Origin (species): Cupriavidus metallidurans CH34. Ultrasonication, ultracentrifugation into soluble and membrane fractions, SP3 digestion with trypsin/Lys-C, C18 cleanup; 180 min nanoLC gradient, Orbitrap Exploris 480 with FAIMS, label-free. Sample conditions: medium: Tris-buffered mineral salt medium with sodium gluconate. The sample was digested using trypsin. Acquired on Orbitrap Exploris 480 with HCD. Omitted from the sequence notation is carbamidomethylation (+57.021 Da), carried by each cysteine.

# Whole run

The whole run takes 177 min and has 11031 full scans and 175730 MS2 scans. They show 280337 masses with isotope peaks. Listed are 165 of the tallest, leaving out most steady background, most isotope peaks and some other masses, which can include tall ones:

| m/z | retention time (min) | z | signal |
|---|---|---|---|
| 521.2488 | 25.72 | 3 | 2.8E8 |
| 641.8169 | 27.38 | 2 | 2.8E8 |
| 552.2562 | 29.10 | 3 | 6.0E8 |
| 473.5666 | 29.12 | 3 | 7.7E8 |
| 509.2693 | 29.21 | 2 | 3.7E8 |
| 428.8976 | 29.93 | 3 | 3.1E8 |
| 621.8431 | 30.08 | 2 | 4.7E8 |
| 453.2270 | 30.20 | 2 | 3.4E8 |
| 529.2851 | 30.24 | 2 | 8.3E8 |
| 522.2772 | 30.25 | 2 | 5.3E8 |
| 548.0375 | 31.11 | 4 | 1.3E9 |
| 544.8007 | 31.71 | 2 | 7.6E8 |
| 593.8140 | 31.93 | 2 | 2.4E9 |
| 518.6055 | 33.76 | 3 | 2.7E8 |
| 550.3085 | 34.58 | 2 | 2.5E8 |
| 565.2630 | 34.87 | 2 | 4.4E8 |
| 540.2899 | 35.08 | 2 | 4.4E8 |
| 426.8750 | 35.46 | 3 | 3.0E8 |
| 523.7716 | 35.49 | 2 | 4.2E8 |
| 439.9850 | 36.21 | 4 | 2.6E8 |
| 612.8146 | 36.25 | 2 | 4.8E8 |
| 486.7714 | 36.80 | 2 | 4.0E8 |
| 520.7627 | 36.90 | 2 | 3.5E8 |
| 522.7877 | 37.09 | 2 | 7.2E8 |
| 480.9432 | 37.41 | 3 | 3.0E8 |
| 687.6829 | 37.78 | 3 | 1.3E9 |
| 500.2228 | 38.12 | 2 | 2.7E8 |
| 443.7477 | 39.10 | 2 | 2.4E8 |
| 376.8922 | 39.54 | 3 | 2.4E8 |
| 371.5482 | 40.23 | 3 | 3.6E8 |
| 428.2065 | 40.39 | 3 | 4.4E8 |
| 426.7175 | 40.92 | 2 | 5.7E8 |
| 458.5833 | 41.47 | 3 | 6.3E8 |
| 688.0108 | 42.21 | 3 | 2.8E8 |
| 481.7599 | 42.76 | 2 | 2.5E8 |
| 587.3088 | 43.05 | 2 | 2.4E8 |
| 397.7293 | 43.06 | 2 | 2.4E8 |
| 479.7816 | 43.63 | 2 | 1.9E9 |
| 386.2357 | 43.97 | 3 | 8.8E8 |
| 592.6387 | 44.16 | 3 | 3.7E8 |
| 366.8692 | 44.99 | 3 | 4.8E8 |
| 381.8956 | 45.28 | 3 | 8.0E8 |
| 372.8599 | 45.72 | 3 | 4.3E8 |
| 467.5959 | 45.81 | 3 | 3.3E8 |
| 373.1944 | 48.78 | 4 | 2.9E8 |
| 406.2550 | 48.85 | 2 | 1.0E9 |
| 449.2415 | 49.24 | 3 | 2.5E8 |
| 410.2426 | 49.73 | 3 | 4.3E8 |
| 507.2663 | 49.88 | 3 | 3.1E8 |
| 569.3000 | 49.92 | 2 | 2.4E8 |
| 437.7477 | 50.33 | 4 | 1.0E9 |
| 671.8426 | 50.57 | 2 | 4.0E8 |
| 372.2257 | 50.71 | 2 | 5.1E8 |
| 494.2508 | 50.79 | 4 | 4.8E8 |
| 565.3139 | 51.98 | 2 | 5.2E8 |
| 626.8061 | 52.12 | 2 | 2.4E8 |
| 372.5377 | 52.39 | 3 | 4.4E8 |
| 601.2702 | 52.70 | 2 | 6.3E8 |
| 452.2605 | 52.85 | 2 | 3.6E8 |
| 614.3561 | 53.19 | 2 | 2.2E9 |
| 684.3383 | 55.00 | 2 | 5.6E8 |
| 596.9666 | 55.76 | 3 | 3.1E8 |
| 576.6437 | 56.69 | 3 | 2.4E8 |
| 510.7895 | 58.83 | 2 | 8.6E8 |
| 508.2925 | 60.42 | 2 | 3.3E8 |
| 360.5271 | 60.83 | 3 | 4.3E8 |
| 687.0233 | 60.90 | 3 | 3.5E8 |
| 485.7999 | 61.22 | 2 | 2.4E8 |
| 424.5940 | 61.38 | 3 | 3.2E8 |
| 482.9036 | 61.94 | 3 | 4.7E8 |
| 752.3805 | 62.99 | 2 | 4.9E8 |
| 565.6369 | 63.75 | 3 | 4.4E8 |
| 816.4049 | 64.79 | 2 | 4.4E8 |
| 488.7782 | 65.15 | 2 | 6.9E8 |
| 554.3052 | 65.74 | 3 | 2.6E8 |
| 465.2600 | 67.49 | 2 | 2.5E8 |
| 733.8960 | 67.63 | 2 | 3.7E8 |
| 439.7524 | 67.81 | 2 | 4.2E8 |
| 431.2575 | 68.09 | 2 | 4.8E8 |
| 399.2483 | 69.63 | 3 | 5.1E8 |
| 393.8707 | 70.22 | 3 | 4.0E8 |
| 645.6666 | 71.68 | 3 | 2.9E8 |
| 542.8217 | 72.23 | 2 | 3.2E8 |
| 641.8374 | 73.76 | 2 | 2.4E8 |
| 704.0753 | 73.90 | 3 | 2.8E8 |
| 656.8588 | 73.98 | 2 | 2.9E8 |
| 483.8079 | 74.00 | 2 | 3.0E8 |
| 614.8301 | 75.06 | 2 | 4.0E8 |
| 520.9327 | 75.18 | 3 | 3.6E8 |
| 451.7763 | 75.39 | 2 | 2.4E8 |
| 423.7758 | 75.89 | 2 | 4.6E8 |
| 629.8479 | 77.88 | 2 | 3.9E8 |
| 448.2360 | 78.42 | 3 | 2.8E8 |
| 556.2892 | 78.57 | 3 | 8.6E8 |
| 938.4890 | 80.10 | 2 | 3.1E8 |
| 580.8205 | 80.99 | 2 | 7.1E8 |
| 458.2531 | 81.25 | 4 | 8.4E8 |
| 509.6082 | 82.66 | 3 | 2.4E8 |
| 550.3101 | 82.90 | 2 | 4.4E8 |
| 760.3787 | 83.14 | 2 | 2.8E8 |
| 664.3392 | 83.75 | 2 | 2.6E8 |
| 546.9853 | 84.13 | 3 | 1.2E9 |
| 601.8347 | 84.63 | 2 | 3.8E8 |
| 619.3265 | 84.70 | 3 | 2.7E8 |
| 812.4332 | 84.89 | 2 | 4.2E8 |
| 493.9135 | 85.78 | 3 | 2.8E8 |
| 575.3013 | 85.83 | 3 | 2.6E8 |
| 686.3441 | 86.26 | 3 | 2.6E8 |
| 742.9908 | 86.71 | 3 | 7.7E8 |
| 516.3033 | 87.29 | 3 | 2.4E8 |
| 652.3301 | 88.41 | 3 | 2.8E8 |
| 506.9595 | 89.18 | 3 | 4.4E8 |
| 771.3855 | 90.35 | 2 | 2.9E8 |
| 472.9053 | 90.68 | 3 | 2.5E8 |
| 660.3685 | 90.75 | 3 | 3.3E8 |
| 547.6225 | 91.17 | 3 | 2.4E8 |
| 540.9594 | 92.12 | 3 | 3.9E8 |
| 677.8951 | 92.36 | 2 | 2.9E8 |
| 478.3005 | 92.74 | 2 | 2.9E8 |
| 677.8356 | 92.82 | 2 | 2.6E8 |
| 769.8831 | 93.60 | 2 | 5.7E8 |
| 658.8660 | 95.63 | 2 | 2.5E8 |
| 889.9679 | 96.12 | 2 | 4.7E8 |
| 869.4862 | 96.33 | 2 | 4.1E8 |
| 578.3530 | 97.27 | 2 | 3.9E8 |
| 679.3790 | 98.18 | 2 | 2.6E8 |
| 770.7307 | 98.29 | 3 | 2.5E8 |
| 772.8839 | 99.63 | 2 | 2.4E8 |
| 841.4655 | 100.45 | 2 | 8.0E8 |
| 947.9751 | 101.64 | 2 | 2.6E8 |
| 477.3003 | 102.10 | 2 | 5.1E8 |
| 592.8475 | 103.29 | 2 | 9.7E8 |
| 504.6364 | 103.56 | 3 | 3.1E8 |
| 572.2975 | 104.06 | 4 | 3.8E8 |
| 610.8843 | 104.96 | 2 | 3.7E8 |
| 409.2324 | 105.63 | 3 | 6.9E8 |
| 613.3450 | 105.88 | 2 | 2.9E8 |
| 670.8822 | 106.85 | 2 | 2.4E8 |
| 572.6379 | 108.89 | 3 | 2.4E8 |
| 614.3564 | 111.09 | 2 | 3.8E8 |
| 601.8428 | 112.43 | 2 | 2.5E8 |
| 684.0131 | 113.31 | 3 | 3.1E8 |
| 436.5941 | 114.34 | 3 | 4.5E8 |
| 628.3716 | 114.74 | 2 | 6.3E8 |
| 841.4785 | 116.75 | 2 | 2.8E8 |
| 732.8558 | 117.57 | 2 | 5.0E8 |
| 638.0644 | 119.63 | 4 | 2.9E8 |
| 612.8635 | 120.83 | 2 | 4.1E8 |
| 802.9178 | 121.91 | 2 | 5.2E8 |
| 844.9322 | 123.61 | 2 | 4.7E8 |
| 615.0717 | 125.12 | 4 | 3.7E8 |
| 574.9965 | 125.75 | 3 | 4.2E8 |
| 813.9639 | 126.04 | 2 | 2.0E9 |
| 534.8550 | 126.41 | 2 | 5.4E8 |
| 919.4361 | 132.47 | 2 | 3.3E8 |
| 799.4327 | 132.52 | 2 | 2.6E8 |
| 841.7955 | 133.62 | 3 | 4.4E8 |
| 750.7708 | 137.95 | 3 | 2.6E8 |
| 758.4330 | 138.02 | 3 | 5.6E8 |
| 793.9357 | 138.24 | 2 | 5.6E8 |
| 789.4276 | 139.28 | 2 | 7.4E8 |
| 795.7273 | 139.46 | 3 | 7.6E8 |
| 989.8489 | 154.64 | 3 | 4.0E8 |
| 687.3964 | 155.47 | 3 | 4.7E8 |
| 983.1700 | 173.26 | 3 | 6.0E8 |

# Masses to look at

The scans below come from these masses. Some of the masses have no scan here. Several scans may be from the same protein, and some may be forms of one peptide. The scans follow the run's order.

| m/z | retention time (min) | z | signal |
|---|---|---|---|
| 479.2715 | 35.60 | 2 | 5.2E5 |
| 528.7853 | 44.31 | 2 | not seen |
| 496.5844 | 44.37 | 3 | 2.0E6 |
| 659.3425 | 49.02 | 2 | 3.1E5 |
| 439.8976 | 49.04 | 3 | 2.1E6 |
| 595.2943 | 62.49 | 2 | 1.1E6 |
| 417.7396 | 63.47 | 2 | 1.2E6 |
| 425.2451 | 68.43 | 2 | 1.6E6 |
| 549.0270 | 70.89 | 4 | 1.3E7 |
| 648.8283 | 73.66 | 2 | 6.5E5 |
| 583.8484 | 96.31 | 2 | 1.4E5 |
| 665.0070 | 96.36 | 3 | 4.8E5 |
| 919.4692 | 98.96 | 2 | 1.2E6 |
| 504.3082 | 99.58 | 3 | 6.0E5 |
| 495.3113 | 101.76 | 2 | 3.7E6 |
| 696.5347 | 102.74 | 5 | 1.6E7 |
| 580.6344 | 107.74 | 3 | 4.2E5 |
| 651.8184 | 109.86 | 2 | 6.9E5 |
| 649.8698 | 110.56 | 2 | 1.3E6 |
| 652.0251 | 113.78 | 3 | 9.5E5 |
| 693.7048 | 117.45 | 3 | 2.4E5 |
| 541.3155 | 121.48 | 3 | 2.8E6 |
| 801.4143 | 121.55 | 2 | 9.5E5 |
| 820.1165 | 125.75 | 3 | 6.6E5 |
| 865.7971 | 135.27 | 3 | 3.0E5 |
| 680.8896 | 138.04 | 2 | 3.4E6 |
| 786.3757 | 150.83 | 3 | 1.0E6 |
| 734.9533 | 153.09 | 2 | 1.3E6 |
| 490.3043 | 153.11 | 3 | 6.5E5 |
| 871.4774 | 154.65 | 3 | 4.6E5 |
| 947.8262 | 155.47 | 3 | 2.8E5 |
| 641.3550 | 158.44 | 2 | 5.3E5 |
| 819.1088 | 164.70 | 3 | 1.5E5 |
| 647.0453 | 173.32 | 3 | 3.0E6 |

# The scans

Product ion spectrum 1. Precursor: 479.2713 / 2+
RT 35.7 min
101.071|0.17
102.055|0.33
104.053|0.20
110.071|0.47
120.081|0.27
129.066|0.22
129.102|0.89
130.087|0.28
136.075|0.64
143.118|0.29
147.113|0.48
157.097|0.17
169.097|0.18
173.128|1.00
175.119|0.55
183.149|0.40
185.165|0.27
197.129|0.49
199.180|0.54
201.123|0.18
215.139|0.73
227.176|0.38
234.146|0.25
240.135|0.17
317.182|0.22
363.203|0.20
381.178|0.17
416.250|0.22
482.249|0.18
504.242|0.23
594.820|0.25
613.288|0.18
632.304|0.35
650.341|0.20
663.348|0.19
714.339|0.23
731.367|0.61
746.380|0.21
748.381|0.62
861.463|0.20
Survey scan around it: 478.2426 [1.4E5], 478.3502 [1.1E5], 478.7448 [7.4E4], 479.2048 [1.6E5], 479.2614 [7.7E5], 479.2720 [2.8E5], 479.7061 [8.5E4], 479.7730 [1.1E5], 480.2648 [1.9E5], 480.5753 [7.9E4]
Assignments: 101.07 = Imm-Q | 102.06 = Imm-E | 175.12 = y1 | 199.18 = a2 | 227.18 = b2 | 504.24 = y4 | 632.30 = y5 | 714.34 = y6-NH3 | 731.37 = y6
Likeliest peptide: LLVQEAER (0.98)
Source protein: NADPH-dependent FMN reductase ArsH (arsH, Q1LRL2)

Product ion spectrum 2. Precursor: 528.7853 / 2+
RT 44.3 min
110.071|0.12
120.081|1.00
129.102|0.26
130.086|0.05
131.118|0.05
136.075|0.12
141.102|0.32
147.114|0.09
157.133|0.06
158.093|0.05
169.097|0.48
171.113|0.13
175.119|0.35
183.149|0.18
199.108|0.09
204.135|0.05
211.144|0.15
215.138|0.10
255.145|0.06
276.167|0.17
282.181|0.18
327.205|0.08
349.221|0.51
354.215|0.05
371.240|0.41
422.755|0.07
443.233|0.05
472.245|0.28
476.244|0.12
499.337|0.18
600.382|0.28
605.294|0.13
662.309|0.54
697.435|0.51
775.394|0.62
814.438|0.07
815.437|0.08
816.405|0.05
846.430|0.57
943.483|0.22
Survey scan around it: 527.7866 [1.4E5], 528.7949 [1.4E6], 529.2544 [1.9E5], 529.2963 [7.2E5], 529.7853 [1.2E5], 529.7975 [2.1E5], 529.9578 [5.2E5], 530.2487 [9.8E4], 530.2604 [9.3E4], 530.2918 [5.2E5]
Assignments: 141.10 = PA-CO internal | 158.09 = y1-NH3 | 169.10 = PA internal | 171.11 = LG internal | 175.12 = y1 | 183.15 = a2 | 211.14 = b2 | 276.17 = y2 | 282.18 = b3 | 472.25 = y9++ | 476.24 = y4 | 605.29 = y5 | 662.31 = y6 | 775.39 = y7 | 846.43 = y8 | 943.48 = y9
Likeliest peptide: IPALGEAETR (0.99)
Source protein: KAP P-loop (Rmet_1472, Q1LNC1)

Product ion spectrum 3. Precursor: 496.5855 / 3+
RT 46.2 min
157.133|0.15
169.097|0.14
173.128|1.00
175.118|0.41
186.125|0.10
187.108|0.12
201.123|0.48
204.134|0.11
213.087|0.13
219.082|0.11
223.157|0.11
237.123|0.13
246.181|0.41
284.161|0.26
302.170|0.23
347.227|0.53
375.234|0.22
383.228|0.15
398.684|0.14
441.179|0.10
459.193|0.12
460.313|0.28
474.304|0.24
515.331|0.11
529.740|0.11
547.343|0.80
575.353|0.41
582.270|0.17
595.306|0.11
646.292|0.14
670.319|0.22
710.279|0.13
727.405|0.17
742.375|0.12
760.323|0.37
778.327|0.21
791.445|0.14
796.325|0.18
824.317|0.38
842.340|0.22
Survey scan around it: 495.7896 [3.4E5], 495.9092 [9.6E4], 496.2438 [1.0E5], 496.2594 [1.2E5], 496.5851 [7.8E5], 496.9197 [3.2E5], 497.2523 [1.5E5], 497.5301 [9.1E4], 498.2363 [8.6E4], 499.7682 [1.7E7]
Assignments: none
Likeliest peptide: unidentified

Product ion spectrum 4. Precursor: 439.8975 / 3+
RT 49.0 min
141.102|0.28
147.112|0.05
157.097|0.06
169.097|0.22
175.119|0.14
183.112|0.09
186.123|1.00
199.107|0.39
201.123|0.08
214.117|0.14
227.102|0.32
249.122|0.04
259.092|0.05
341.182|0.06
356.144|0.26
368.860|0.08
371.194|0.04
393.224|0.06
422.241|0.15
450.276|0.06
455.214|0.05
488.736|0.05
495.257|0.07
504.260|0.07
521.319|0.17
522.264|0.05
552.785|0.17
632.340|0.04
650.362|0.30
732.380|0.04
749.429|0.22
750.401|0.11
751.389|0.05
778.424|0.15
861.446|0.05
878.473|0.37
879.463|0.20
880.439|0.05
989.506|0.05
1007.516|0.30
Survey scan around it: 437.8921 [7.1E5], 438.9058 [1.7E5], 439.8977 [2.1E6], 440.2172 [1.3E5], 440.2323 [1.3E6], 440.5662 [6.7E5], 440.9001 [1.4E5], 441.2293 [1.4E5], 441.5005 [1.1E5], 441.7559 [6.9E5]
Assignments: 147.11 = y1 | 186.12 = a2 | 199.11 = PE-CO internal | 214.12 = b2 | 227.10 = PE internal | 259.09 = EE internal | 356.14 = PEE internal | 368.86 = y9+++ | 455.21 = VPEE internal | 495.26 = y8-H2O++ | 504.26 = y8++ | 521.32 = y4 | 552.79 = y9++ | 650.36 = y5 | 749.43 = y6 | 861.45 = y7-NH3 | 878.47 = y7 | 989.51 = y8-H2O | 1007.52 = y8
Likeliest peptide: NVPEEVEAFRK (0.99)
Source protein: KAP P-loop (Rmet_1472, Q1LNC1)

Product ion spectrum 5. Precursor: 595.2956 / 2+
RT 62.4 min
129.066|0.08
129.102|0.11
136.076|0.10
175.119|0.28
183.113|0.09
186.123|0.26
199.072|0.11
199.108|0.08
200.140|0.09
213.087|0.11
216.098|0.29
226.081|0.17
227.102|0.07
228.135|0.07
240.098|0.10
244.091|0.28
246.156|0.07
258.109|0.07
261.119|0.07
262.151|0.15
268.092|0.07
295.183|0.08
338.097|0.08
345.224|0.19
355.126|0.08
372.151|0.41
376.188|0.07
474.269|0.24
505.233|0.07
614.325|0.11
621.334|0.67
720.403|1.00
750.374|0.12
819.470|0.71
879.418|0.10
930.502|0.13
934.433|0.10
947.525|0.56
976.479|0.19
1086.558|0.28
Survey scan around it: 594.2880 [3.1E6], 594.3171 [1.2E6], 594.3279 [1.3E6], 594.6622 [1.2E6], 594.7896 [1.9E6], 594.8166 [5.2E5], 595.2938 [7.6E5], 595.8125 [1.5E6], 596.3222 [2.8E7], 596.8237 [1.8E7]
Compared with scan 4, the neutral mass is about 128.09 Da lighter. Shifted by that mass: that scan's y6 to 621.33 (y5 here), y7 to 750.37 (y6 here), y8 to 879.42 (y7 here).
Assignments: 175.12 = y1 | 186.12 = a2 | 621.33 = y5 | 750.37 = y6 | 879.42 = y7 | 976.48 = y8
Likeliest peptide: NVPEEVEAFR (0.95)
Source protein: KAP P-loop (Rmet_1472, Q1LNC1)
Further peaks fit a co-eluting peptide: NEQVVFEVAR [z=2] - 244.09 = b2 | 246.16 = y2 | 345.22 = y3 | 372.15 = b3 | 474.27 = y4 | 720.40 = y6 | 819.47 = y7 | 947.53 = y8

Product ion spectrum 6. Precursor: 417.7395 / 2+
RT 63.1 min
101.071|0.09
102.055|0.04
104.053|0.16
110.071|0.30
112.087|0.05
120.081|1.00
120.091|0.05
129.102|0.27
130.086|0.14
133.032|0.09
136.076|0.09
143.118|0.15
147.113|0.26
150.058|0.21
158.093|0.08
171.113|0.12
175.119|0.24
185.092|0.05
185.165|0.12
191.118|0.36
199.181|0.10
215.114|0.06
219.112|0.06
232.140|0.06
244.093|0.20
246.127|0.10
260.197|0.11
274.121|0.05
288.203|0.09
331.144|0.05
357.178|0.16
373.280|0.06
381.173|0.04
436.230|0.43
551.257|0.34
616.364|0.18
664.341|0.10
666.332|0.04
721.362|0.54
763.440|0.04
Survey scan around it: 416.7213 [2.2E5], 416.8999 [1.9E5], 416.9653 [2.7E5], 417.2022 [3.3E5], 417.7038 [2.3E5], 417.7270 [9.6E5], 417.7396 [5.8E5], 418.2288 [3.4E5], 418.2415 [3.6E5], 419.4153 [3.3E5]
Assignments: 101.07 = Imm-Q | 120.08 = Imm-F | 129.10 = y1-H2O | 130.09 = y1-NH3 | 147.11 = y1 | 191.12 = a2 | 219.11 = b2 | 260.20 = y2 | 357.18 = DQL internal | 373.28 = y3 | 616.36 = y5 | 763.44 = y6
Likeliest peptide: AFDQLLK (0.80); another sequence or form (0.20)
Source protein: KAP P-loop (Rmet_1472, Q1LNC1), if the peptide is right

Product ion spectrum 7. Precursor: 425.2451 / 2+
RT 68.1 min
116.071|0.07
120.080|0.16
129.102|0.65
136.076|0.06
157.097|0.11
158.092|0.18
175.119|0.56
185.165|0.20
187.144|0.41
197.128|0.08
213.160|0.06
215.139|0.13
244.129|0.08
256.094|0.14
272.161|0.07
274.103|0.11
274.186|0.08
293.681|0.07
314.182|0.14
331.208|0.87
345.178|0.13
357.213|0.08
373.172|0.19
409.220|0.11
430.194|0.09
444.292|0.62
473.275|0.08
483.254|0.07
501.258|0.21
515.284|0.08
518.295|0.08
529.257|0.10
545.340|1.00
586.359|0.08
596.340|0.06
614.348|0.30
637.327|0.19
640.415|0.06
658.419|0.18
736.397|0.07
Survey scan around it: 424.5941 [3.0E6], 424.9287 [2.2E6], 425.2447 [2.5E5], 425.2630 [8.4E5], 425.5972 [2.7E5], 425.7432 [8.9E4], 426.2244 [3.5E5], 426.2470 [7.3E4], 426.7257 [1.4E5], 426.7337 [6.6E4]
Assignments: 120.08 = Imm-F | 158.09 = y1-NH3 | 175.12 = y1 | 185.17 = a2 | 213.16 = b2 | 409.22 = y3 | 637.33 = y5 | 736.40 = y6
Likeliest peptide: IVLDFSR (0.40); another sequence or form (0.60)
Source protein: alcohol dehydrogenase (adh, Q1LPE7), if the peptide is right
Further peaks fit a co-eluting peptide: IKDTGVITLGVR [z=3] - 274.19 = y2 | 331.21 = y3 | 357.21 = b3 | 444.29 = y4 | 515.28 = b5 | 545.34 = y5 | 614.35 = b6 | 658.42 = y6

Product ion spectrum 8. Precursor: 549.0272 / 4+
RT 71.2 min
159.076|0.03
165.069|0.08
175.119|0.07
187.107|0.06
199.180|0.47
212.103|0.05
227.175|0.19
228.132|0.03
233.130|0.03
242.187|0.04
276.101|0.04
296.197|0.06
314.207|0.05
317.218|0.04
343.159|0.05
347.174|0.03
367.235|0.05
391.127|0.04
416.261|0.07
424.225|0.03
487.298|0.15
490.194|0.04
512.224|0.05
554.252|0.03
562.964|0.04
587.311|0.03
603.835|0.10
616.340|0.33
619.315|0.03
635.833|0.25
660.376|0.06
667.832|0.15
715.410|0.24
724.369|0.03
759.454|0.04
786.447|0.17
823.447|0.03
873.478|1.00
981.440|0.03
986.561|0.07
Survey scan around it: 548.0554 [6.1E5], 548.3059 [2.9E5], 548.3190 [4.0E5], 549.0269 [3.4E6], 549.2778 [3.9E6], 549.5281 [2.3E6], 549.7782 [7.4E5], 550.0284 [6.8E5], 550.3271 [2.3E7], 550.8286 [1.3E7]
Assignments: 159.08 = SA internal | 175.12 = y1 | 187.11 = VS internal | 228.13 = VAG internal | 616.34 = y6 | 715.41 = y7 | 786.45 = y8 | 873.48 = y9
Likeliest peptide: GAAQELGM[+15.9949]STTAVSSAVAGLEAR (0.60); another sequence or form (0.40)
Source protein: Transcriptional regulator, LysR family (ycaN, Q1LM50), if the peptide is right

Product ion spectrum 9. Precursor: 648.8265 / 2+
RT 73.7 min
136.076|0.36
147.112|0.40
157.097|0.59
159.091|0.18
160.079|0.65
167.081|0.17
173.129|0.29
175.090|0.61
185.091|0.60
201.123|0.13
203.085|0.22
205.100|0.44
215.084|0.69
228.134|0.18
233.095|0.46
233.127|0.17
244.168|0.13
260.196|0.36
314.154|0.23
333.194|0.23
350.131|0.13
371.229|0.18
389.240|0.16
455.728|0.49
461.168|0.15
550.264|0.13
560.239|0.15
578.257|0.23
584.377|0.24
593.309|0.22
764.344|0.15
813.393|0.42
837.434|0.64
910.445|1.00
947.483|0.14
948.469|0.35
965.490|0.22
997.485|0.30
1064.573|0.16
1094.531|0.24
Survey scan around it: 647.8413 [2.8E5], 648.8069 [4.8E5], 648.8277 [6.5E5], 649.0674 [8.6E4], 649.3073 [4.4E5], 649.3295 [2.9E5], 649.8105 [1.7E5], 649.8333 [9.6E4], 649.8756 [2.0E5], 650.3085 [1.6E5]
Assignments: 136.08 = Imm-Y | 147.11 = y1 | 205.10 = a2 | 215.08 = b2-H2O | 233.10 = b2 | 260.20 = y2 | 314.15 = b3-H2O | 350.13 = GYE internal | 371.23 = y3-H2O | 389.24 = y3 | 837.43 = y7 | 947.48 = y8-H2O | 948.47 = y8-NH3 | 965.49 = y8 | 1064.57 = y9
Likeliest peptide: MTVQGYEVELK (0.99)
Source protein: KAP P-loop (Rmet_1472, Q1LNC1)

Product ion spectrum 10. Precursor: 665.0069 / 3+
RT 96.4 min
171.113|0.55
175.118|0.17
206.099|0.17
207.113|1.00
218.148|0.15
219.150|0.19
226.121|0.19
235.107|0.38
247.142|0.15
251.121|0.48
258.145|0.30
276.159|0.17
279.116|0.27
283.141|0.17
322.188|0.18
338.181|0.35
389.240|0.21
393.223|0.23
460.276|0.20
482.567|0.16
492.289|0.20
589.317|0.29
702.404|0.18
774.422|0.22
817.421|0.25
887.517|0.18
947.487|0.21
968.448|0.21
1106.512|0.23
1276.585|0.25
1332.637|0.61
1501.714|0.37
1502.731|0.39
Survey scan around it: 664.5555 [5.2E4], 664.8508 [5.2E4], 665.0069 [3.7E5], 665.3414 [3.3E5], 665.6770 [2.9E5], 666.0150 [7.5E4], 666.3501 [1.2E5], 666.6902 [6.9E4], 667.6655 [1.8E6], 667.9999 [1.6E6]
Assignments: 171.11 = b2 | 258.15 = y2-H2O | 276.16 = y2 | 283.14 = PQG internal | 322.19 = AIH internal | 389.24 = y3 | 393.22 = AAIH internal | 460.28 = y4 | 492.29 = b5 | 589.32 = y5 | 702.40 = y6 | 774.42 = b8 | 817.42 = y7 | 887.52 = b9 | 947.49 = y17++ | 1106.51 = y9 | 1276.59 = y11 | 1501.71 = y13
Likeliest peptide: VAAIHPQGLCEDLEALEK (0.99)
Source protein: KAP P-loop (Rmet_1472, Q1LNC1)

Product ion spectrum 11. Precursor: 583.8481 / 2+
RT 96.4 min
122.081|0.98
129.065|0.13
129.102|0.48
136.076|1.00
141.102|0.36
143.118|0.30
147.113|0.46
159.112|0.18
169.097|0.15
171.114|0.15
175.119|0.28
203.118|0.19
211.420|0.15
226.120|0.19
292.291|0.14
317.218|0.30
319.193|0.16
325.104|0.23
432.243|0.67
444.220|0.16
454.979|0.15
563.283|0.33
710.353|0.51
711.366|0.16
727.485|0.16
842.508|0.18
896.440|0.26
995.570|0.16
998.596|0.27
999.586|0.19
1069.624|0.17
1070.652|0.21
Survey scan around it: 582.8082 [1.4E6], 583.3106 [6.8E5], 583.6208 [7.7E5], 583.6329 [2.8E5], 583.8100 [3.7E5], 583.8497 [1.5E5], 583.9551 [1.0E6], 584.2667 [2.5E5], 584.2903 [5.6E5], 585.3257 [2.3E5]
Assignments: 141.10 = a2 | 169.10 = b2 | 175.12 = y1 | 226.12 = b3 | 727.49 = y7 | 842.51 = y8 | 998.60 = y10 | 1069.62 = y11
Likeliest peptide: PAGVDGLAVLVR (0.99)
Source protein: KAP P-loop (Rmet_1472, Q1LNC1)

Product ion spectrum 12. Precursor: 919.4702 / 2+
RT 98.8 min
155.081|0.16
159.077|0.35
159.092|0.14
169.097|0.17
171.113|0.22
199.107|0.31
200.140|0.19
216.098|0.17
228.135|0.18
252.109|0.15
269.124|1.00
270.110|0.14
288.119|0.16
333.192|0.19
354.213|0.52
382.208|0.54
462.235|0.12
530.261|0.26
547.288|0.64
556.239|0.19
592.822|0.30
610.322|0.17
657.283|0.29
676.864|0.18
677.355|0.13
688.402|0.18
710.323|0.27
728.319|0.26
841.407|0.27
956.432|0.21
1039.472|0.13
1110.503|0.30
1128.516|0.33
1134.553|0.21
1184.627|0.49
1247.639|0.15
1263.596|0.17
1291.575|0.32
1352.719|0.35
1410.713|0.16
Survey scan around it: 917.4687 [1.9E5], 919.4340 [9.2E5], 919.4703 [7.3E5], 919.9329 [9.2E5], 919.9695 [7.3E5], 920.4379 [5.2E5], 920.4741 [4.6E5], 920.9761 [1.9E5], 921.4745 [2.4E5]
Assignments: 159.08 = b2 | 159.09 = Imm-W | 270.11 = b3-H2O | 288.12 = b3 | 333.19 = y2 | 462.24 = y3 | 592.82 = y10++ | 610.32 = PDNAVL internal | 676.86 = y12++ | 688.40 = y5 | 1184.63 = y10 | 1352.72 = y12
Likeliest peptide: SAEPTPAPDNAVLIEWK (0.99)
Source protein: KAP P-loop (Rmet_1472, Q1LNC1)

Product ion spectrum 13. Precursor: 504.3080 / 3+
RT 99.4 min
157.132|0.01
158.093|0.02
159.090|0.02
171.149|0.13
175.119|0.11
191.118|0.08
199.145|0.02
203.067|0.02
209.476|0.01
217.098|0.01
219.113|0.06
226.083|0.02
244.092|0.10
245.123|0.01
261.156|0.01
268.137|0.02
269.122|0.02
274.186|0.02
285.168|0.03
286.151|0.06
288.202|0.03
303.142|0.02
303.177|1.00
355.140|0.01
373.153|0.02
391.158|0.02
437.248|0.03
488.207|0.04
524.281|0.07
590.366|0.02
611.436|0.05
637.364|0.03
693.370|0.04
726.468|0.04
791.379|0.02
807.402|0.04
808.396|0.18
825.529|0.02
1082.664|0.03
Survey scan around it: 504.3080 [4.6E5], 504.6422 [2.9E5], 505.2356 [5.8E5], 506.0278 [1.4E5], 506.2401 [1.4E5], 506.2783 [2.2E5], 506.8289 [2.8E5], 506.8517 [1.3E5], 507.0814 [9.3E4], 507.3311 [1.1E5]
Assignments: none
Likeliest peptide: not identified

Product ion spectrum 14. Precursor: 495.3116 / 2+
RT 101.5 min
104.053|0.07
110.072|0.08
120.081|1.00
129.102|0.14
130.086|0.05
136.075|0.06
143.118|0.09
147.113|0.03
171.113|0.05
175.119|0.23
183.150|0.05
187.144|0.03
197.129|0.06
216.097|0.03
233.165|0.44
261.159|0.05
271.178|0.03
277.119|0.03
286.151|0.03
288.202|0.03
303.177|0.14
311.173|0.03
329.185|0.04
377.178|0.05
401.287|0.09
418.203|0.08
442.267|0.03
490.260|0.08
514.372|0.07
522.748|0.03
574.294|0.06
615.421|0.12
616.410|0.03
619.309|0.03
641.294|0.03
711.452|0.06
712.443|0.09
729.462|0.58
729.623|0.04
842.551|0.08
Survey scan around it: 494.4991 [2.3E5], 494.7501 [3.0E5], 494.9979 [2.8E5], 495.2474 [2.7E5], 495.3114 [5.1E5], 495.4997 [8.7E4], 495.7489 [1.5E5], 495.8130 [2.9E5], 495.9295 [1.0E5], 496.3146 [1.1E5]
Assignments: 120.08 = Imm-F | 175.12 = y1 | 216.10 = NT internal | 233.17 = a2 | 261.16 = b2 | 271.18 = y2-NH3 | 288.20 = y2 | 401.29 = y3 | 442.27 = LNTL internal | 514.37 = y4 | 615.42 = y5 | 711.45 = y6-H2O | 712.44 = y6-NH3 | 729.46 = y6 | 842.55 = y7
Likeliest peptide: FLNTLLLR (0.99)
Source protein: KAP P-loop (Rmet_1472, Q1LNC1)

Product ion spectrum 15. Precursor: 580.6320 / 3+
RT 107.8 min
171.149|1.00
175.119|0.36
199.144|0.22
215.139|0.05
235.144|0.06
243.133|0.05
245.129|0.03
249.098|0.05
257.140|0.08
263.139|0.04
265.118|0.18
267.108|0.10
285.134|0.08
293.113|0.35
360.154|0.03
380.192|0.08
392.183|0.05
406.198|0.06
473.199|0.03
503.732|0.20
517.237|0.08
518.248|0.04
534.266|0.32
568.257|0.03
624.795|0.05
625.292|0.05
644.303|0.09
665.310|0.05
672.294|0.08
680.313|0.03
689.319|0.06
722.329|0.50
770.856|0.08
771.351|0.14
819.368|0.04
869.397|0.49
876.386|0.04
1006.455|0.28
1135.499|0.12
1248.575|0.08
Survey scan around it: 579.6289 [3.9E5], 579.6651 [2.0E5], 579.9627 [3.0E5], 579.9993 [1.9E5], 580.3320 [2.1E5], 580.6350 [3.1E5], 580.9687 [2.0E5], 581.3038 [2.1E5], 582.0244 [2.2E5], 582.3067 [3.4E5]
Assignments: none
Likeliest peptide: no peptide assigned
Part of the spectrum fits: VVYELEHFGMPFDR [z=3] - 175.12 = y1 | 199.14 = b2 | 534.27 = y4 | 665.31 = y5 | 722.33 = y6 | 869.40 = y7 | 1006.46 = y8 | 1135.50 = y9 | 1248.58 = y10

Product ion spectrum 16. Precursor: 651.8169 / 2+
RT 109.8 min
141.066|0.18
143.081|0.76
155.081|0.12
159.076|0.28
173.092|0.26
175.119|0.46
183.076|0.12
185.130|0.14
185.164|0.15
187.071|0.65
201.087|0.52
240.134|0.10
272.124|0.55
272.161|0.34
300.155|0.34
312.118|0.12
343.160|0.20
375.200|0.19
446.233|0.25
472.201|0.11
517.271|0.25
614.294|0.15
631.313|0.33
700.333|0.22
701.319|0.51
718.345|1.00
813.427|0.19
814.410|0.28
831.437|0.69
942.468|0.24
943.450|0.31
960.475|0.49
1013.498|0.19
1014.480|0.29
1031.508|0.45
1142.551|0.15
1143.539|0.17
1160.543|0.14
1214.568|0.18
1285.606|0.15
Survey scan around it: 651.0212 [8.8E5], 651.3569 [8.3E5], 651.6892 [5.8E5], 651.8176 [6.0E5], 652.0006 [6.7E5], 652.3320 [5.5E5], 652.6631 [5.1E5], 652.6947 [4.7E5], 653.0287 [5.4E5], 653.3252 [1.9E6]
Assignments: none
Likeliest peptide: no peptide assigned

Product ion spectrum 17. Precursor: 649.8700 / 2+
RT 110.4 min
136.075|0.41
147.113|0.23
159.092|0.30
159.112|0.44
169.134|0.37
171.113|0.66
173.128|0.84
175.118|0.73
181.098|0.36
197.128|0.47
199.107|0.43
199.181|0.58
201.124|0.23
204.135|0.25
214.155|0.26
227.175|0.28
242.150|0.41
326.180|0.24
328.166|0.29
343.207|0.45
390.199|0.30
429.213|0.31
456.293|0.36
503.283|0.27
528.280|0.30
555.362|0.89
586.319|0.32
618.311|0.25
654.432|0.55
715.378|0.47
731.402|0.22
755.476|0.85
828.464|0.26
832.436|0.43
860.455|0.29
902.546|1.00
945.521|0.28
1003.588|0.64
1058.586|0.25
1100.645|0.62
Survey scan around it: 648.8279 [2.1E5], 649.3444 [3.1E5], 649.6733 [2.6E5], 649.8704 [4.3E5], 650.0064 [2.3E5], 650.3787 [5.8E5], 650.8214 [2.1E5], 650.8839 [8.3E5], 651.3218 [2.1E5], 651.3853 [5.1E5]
Assignments: 175.12 = y1 | 214.16 = a2 | 242.15 = b2
Likeliest peptide: QLVVLIDDLDR (0.50); another sequence or form (0.50)
Source protein: KAP P-loop (Rmet_1472, Q1LNC1), if the peptide is right

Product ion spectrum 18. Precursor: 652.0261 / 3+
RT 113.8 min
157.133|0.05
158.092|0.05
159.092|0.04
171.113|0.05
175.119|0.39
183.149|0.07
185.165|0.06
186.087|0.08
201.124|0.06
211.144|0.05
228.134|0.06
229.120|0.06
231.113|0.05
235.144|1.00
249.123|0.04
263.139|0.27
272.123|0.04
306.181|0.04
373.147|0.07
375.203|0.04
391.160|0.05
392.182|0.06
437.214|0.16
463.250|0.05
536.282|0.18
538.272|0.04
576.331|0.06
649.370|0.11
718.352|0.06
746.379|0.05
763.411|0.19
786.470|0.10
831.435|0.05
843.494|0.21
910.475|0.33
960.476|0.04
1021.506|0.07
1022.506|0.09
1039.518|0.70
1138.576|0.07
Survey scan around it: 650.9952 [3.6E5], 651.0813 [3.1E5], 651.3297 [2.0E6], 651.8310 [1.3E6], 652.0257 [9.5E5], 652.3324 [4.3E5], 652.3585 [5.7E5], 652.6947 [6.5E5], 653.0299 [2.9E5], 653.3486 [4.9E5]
Assignments: 158.09 = a2 | 186.09 = b2 | 463.25 = y5 | 576.33 = y6 | 786.47 = y8 | 843.49 = y9
Likeliest peptide: ANNALALSDQIGPILASGTK (0.90)
Source protein: KAP P-loop (Rmet_1472, Q1LNC1)
Further peaks fit a co-eluting peptide: YVEFNLVFDR [z=2] - 175.12 = y1 | 263.14 = b2 | 392.18 = b3 | 437.21 = y3 | 536.28 = y4 | 649.37 = y5 | 763.41 = y6 | 910.48 = y7 | 1039.52 = y8

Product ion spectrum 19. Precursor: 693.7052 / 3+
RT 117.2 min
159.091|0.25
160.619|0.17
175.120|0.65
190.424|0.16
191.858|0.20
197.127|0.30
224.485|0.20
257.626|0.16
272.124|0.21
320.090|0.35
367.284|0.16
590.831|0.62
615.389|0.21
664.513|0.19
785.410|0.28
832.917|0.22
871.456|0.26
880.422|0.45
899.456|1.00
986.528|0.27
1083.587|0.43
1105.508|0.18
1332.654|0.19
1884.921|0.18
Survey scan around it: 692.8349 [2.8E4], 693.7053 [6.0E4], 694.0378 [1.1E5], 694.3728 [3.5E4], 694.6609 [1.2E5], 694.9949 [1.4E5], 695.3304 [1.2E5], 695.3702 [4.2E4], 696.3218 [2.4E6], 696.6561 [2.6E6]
Assignments: 159.09 = Imm-W | 175.12 = y1 | 590.83 = y10++ | 615.39 = y5 | 785.41 = b7 | 871.46 = a8 | 899.46 = b8 | 986.53 = y8 | 1083.59 = y9
Likeliest peptide: SIRDELANPPANWLVLDR (0.90)
Source protein: Aldehyde oxidase (Rmet_1415, Q1LNH8)

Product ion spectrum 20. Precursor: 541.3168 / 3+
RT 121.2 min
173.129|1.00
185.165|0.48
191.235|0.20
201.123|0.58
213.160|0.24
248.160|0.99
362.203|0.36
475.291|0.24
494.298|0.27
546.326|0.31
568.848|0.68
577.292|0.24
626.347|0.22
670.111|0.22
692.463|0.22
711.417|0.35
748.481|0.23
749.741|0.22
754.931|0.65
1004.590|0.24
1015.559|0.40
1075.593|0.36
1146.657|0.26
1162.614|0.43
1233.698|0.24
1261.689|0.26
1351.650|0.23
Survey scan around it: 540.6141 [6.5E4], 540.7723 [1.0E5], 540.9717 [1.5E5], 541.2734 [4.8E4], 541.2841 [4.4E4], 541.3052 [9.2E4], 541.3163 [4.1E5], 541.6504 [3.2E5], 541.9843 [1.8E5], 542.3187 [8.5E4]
Assignments: 173.13 = a2 | 201.12 = b2 | 248.16 = y2 | 494.30 = y4 | 568.85 = y9++ | 711.42 = y12++ | 754.93 = y13++ | 1015.56 = b9 | 1233.70 = y10-H2O
Likeliest peptide: LSGLDLRPYLFVTK (0.99)
Source protein: KAP P-loop (Rmet_1472, Q1LNC1)

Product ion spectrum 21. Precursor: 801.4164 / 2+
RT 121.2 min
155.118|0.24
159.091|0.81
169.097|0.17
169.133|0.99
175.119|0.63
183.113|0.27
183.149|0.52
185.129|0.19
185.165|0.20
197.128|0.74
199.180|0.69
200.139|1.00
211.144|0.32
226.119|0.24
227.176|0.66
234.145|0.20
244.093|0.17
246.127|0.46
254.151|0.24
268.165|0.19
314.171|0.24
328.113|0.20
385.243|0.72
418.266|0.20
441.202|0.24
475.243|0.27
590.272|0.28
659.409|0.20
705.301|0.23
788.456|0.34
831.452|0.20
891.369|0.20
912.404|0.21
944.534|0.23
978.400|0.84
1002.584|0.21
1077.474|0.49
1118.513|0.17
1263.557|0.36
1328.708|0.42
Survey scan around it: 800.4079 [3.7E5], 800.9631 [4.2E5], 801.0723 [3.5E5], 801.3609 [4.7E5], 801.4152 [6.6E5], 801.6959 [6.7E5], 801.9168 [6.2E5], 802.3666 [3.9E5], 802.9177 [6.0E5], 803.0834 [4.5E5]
Assignments: 175.12 = y1 | 246.13 = a2 | 831.45 = y7 | 944.53 = y8 | 1328.71 = y12
Likeliest peptide: CLPDTAIETLEAIR (0.65); another sequence or form (0.35)
Source protein: KAP P-loop (Rmet_1472, Q1LNC1), if the peptide is right

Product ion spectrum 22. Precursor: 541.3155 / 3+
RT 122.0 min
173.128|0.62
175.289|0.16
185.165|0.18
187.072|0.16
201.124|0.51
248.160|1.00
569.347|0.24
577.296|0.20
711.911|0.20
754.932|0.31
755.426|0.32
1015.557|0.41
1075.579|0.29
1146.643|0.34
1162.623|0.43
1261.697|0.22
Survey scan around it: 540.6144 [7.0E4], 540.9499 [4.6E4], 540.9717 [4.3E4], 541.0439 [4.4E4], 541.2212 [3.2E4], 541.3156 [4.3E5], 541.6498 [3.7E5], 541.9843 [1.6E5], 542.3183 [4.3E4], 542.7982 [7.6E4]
The same precursor as scan 20. Recurring here: scan 20's b2, b9, y2 and y13++.
Assignments: 173.13 = a2 | 201.12 = b2 | 248.16 = y2 | 754.93 = y13++ | 755.43 = b7 | 1015.56 = b9
Likeliest peptide: LSGLDLRPYLFVTK (0.90)
Source protein: KAP P-loop (Rmet_1472, Q1LNC1)

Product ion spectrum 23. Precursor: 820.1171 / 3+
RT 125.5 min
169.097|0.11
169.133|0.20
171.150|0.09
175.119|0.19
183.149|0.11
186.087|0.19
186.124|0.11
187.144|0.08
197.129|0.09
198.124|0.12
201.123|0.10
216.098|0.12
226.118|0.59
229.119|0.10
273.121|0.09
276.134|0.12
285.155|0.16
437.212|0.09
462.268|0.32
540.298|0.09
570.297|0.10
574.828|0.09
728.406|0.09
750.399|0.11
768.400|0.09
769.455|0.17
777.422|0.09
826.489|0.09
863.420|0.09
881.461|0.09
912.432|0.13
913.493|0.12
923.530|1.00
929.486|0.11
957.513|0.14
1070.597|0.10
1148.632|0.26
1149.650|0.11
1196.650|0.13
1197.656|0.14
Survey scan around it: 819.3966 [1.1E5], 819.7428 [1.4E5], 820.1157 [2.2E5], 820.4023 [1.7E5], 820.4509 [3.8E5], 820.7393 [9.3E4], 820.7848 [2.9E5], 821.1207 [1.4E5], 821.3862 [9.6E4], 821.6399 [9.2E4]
Assignments: 226.12 = GAP internal | 276.13 = b3 | 437.21 = PGPGQ internal | 462.27 = y9++ | 540.30 = PLTID internal | 574.83 = y11++ | 728.41 = y21+++ | 769.46 = y7 | 923.53 = y9 | 1148.63 = y11
Likeliest peptide: AFGAPLTIDEVPVPQPGPGQIQVK (0.60); another sequence or form (0.40)
Source protein: alcohol dehydrogenase (adh, Q1LPE7), if the peptide is right

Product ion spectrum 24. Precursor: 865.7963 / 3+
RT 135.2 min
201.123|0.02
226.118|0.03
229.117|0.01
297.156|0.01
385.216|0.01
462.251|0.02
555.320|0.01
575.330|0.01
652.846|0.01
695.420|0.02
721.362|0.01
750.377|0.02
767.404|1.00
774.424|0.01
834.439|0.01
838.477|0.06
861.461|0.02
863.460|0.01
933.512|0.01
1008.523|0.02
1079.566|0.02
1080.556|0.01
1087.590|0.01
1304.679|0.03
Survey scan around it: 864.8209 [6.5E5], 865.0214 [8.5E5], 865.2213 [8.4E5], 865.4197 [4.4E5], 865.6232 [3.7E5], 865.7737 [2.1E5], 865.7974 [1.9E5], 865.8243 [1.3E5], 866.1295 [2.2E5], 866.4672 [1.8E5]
Assignments: 462.25 = y4 | 575.33 = y5 | 652.85 = y12++ | 721.36 = b8 | 774.42 = y7 | 834.44 = b9 | 861.46 = y8 | 933.51 = b10 | 1008.52 = y9 | 1079.57 = y10 | 1087.59 = b12-H2O | 1304.68 = y12
Likeliest peptide: EIGGAHGVLVTAVSPQAFSQAIGMVR (0.90)
Source protein: alcohol dehydrogenase (adh, Q1LPE7)

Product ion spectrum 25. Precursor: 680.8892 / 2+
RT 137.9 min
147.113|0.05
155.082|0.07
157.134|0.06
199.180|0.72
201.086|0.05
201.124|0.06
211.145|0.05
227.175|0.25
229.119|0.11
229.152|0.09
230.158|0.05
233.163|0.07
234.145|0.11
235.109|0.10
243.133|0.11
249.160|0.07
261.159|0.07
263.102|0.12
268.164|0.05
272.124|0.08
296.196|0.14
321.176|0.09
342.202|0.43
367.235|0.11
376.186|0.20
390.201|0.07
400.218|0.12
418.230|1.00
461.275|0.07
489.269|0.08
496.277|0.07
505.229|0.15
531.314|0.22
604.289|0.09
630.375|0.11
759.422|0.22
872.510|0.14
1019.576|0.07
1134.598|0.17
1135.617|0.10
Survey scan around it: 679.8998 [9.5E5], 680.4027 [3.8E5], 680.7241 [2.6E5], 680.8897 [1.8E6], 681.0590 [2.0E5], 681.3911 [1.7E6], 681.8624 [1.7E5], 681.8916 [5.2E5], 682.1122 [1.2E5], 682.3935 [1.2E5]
Assignments: 147.11 = y1 | 199.18 = a2 | 201.12 = LD-CO internal | 211.15 = LP internal | 227.18 = b2 | 229.12 = LD internal | 233.16 = FL-CO internal | 234.15 = y2 | 235.11 = DF-CO internal | 243.13 = LE internal | 261.16 = FL internal | 263.10 = DF internal | 272.12 = PSS internal | 321.18 = y3 | 342.20 = b3 | 376.19 = LDF internal | 390.20 = FLE internal | 400.22 = y4-H2O | 418.23 = y4 | 461.28 = a4 | 489.27 = b4 | 505.23 = DFLE internal | 531.31 = y5 | 630.38 = y6 | 759.42 = y7 | 872.51 = y8 | 1019.58 = y9 | 1134.60 = y10
Likeliest peptide: LLDFLEVLPSSK (0.99)
Source protein: KAP P-loop (Rmet_1472, Q1LNC1)

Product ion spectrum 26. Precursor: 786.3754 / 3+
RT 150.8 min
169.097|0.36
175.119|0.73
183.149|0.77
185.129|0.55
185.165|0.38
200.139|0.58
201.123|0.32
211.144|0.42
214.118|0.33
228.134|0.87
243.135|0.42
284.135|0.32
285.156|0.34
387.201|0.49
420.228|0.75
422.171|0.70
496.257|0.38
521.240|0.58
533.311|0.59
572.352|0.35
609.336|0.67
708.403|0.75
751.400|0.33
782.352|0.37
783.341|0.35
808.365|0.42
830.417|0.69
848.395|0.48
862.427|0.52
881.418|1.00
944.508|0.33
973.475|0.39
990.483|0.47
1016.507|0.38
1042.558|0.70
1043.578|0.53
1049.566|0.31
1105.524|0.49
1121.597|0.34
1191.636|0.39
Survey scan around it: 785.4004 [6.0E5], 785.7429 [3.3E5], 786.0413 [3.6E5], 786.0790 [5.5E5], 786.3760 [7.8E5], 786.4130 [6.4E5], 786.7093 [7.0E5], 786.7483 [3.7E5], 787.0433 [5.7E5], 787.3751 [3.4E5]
Assignments: 420.23 = y3 | 533.31 = y4 | 782.35 = y14-NH3++ | 862.43 = y7 | 973.48 = y8-NH3 | 990.48 = y8 | 1105.52 = y9
Likeliest peptide: SSVLEM[+15.9949]IEAGFADQDDVLCLK as its M+1 isotope (0.85); another sequence or form (0.15)
Source protein: KAP P-loop (Rmet_1472, Q1LNC1)

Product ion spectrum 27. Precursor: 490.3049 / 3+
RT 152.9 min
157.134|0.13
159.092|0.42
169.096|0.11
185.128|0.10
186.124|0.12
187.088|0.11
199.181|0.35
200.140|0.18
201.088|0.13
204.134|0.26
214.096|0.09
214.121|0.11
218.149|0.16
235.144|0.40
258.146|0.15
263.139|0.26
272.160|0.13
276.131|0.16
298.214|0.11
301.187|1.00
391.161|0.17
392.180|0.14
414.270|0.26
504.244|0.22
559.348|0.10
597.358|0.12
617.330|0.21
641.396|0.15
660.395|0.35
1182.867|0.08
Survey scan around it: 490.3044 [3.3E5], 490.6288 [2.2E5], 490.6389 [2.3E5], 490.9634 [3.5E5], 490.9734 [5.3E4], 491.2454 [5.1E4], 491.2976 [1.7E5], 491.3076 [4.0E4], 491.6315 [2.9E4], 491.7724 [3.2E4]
Assignments: 157.13 = a2 | 185.13 = b2 | 258.15 = y2-H2O | 298.21 = b3 | 559.35 = y5 | 597.36 = b6 | 660.40 = y6
Likeliest peptide: IALIEGIVTGLIEK (0.90)
Source protein: KAP P-loop (Rmet_1472, Q1LNC1)

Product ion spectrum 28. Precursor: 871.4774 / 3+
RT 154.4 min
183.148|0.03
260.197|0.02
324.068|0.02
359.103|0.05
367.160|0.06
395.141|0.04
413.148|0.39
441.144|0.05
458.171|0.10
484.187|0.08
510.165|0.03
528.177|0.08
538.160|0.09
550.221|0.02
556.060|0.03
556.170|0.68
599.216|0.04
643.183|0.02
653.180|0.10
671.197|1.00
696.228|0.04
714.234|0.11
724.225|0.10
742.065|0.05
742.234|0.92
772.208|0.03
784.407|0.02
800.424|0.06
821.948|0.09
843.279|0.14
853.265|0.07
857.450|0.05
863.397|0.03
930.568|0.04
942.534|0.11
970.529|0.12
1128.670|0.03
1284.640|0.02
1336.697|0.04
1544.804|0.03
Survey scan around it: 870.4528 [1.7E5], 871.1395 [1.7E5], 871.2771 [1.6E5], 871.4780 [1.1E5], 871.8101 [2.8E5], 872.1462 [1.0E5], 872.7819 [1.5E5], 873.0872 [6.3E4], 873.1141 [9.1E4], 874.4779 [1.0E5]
Assignments: 260.20 = y2 | 800.42 = b8 | 857.45 = b9 | 930.57 = y8 | 942.53 = a10 | 970.53 = b10 | 1128.67 = y10 | 1336.70 = b14
Likeliest peptide: RGGTISLN[+0.9840]GLPPGDFPTPIFDVVLK as its M+1 isotope (0.40); another sequence or form (0.60)
Source protein: alcohol dehydrogenase (adh, Q1LPE7), if the peptide is right

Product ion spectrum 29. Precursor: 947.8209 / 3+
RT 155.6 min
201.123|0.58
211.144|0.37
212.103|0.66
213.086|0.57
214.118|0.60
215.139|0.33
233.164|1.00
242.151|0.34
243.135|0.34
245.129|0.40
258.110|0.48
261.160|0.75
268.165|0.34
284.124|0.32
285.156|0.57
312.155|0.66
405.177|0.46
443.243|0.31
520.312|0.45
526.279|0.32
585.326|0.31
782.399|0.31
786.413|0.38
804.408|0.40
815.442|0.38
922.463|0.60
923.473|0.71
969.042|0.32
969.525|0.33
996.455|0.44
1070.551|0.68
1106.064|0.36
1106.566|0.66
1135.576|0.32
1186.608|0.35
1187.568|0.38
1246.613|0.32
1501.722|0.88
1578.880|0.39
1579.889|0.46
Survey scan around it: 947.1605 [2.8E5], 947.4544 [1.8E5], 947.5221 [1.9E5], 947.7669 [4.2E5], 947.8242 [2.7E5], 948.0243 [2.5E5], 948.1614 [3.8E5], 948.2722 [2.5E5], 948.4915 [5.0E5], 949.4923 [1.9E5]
Assignments: 233.16 = a2 | 242.15 = VAA internal | 261.16 = b2 | 405.18 = FEQ internal | 443.24 = y4-NH3 | 1070.55 = b19++ | 1106.06 = y20++ | 1106.57 = y20++ M+1 | 1501.72 = y13
Likeliest peptide: LFEQIAFVAAIHPQGLCEDLEALEK (0.60); another sequence or form (0.40)
Source protein: KAP P-loop (Rmet_1472, Q1LNC1), if the peptide is right

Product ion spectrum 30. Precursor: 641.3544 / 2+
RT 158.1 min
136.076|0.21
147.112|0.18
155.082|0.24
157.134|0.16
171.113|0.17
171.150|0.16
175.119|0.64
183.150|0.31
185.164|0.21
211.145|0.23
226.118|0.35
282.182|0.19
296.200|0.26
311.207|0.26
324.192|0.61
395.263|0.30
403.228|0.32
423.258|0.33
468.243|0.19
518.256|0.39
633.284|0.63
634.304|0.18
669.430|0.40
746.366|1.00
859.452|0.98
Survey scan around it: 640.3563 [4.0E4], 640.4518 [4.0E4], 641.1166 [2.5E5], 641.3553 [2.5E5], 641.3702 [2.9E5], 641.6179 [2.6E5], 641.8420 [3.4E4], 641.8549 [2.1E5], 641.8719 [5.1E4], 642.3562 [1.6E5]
Assignments: 175.12 = y1 | 296.20 = a3 | 324.19 = b3 | 395.26 = a4 | 403.23 = y3 | 423.26 = b4 | 518.26 = y4 | 633.28 = y5 | 746.37 = y6 | 859.45 = y7
Likeliest peptide: [-17.0265]-QLVVLIDDLDR (0.99)
Source protein: KAP P-loop (Rmet_1472, Q1LNC1)

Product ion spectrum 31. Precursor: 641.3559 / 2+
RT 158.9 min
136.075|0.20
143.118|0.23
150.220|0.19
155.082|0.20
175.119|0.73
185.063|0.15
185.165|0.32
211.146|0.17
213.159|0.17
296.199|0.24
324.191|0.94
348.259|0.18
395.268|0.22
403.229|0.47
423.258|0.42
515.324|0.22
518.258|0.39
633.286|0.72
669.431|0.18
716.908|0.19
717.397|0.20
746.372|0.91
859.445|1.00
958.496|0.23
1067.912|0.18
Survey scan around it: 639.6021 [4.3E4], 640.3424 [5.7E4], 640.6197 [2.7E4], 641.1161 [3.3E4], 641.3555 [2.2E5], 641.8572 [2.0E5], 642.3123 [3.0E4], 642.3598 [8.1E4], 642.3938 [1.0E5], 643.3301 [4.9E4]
The same precursor as scan 30. Recurring here: scan 30's b3, b4, y1, y3, y4, y5, y6 and y7.
Assignments: 175.12 = y1 | 185.17 = LV-CO internal | 213.16 = LV internal | 296.20 = a3 | 324.19 = b3 | 395.27 = a4 | 403.23 = y3 | 423.26 = b4 | 518.26 = y4 | 633.29 = y5 | 746.37 = y6 | 859.45 = y7
Likeliest peptide: [-17.0265]-QLVVLIDDLDR (0.99)
Source protein: KAP P-loop (Rmet_1472, Q1LNC1)

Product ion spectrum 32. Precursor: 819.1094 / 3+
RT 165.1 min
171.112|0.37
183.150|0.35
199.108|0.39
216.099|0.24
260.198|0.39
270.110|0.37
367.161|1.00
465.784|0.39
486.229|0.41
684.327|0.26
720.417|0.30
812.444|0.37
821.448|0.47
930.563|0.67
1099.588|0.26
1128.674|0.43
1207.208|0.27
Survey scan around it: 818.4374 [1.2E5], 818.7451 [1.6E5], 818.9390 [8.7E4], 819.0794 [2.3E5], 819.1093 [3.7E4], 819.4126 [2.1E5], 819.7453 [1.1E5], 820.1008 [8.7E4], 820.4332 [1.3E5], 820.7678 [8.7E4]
Assignments: 171.11 = GL internal | 199.11 = PT internal | 216.10 = b3 | 260.20 = y2 | 270.11 = PGD internal | 367.16 = PPGD internal | 465.78 = y8++ | 684.33 = b8-NH3 | 720.42 = y6 | 812.44 = y15-H2O++ | 821.45 = y15++ | 930.56 = y8 | 1128.67 = y10
Likeliest peptide: GGTISLN[+0.9840]GLPPGDFPTPIFDVVLK (0.90)
Source protein: alcohol dehydrogenase (adh, Q1LPE7)

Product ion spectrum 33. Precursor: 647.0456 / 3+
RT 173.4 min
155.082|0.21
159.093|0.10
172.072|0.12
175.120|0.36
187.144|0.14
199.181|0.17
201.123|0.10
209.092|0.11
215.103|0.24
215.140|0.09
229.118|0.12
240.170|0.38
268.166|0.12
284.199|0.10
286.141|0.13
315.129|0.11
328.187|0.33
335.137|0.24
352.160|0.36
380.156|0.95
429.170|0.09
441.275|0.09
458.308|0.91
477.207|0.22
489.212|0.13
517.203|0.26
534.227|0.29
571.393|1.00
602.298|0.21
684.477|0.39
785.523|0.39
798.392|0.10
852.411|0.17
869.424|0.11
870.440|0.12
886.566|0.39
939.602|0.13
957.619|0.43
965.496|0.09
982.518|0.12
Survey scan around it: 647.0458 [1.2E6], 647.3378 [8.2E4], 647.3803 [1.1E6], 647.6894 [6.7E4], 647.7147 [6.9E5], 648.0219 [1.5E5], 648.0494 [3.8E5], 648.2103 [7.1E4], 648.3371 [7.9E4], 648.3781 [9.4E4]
Assignments: 175.12 = y1 | 187.14 = TI-CO internal | 201.12 = DL-CO internal | 215.10 = b2 | 215.14 = TI internal | 229.12 = DL internal | 284.20 = IIG internal | 315.13 = NEA internal | 328.19 = b3 | 429.17 = NNEA internal | 441.28 = b4 | 458.31 = y4 | 571.39 = y5 | 684.48 = y6 | 785.52 = y7 | 798.39 = b7 | 852.41 = b8-NH3 | 869.42 = b8 | 886.57 = y8 | 939.60 = y9-H2O | 957.62 = y9 | 965.50 = b9-NH3 | 982.52 = b9
Likeliest peptide: VDLLNNEAIATTIIGLLR (0.99)
Source protein: KAP P-loop (Rmet_1472, Q1LNC1)

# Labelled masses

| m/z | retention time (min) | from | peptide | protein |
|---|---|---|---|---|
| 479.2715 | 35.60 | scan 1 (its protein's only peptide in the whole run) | LLVQEAER | arsH (rests on one peptide) |
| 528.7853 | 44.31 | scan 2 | IPALGEAETR | KAP P-loop (Q1LNC1) |
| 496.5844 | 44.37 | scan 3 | unknown | - |
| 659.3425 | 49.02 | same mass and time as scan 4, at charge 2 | NVPEEVEAFRK | KAP P-loop (Q1LNC1) |
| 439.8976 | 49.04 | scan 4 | NVPEEVEAFRK | KAP P-loop (Q1LNC1) |
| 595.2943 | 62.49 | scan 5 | NVPEEVEAFR | KAP P-loop (Q1LNC1) |
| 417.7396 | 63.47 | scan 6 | AFDQLLK (uncertain) | KAP P-loop (Q1LNC1), if the peptide is right |
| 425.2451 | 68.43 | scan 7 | IVLDFSR (only a guess) | adh, if the peptide is right |
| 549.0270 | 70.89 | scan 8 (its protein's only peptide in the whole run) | GAAQELGM[+15.9949]STTAVSSAVAGLEAR (uncertain) | ycaN, if the peptide is right (rests on one peptide) |
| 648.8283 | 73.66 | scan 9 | MTVQGYEVELK | KAP P-loop (Q1LNC1) |
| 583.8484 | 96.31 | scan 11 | PAGVDGLAVLVR | KAP P-loop (Q1LNC1) |
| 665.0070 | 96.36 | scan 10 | VAAIHPQGLCEDLEALEK | KAP P-loop (Q1LNC1) |
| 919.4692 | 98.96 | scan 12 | SAEPTPAPDNAVLIEWK | KAP P-loop (Q1LNC1) |
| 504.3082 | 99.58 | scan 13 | unknown | - |
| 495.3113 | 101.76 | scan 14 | FLNTLLLR | KAP P-loop (Q1LNC1) |
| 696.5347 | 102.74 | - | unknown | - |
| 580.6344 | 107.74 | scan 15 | unknown | - |
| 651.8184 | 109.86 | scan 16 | unknown | - |
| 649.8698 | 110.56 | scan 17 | QLVVLIDDLDR (only a guess) | KAP P-loop (Q1LNC1), if the peptide is right |
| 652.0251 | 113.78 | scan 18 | ANNALALSDQIGPILASGTK | KAP P-loop (Q1LNC1) |
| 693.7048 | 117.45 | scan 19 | SIRDELANPPANWLVLDR | Aldehyde oxidase (Q1LNH8) |
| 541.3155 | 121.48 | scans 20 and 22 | LSGLDLRPYLFVTK | KAP P-loop (Q1LNC1) |
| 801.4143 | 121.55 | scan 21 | CLPDTAIETLEAIR (uncertain) | KAP P-loop (Q1LNC1), if the peptide is right |
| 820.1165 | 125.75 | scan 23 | AFGAPLTIDEVPVPQPGPGQIQVK (uncertain) | adh, if the peptide is right |
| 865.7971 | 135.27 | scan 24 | EIGGAHGVLVTAVSPQAFSQAIGMVR | adh |
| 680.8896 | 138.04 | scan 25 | LLDFLEVLPSSK | KAP P-loop (Q1LNC1) |
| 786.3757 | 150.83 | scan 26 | SSVLEM[+15.9949]IEAGFADQDDVLCLK as its M+1 isotope | KAP P-loop (Q1LNC1) |
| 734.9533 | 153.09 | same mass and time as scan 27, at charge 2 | IALIEGIVTGLIEK | KAP P-loop (Q1LNC1) |
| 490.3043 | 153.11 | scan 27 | IALIEGIVTGLIEK | KAP P-loop (Q1LNC1) |
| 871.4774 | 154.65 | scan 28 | RGGTISLN[+0.9840]GLPPGDFPTPIFDVVLK as its M+1 isotope (only a guess) | adh, if the peptide is right |
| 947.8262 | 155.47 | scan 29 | LFEQIAFVAAIHPQGLCEDLEALEK (uncertain) | KAP P-loop (Q1LNC1), if the peptide is right |
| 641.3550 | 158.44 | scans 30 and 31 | [-17.0265]-QLVVLIDDLDR | KAP P-loop (Q1LNC1) |
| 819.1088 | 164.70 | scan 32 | GGTISLN[+0.9840]GLPPGDFPTPIFDVVLK | adh |
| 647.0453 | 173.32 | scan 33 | VDLLNNEAIATTIIGLLR | KAP P-loop (Q1LNC1) |

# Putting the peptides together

- Scans 2, 4, 5, 9, 10, 11, 12, 14, 18, 20, 22, 25, 26, 27, 30, 31 and 33: 15 peptides of KAP P-loop (Rmet_1472, Q1LNC1). These scans cover residues 10-27, 47-67, 81-94, 179-189, 202-212, 280-289, 344-363, 372-379, 417-434, 451-467, 482-495, 522-532, 560-571 and 580-591 of its 644 residues. Scans 6, 17, 21 and 29 may belong here too.
- Scans 24 and 32: 2 peptides of alcohol dehydrogenase (adh, Q1LPE7). These scans cover residues 231-256 and 258-281 of its 342 residues. Scans 7, 23 and 28 may belong here too.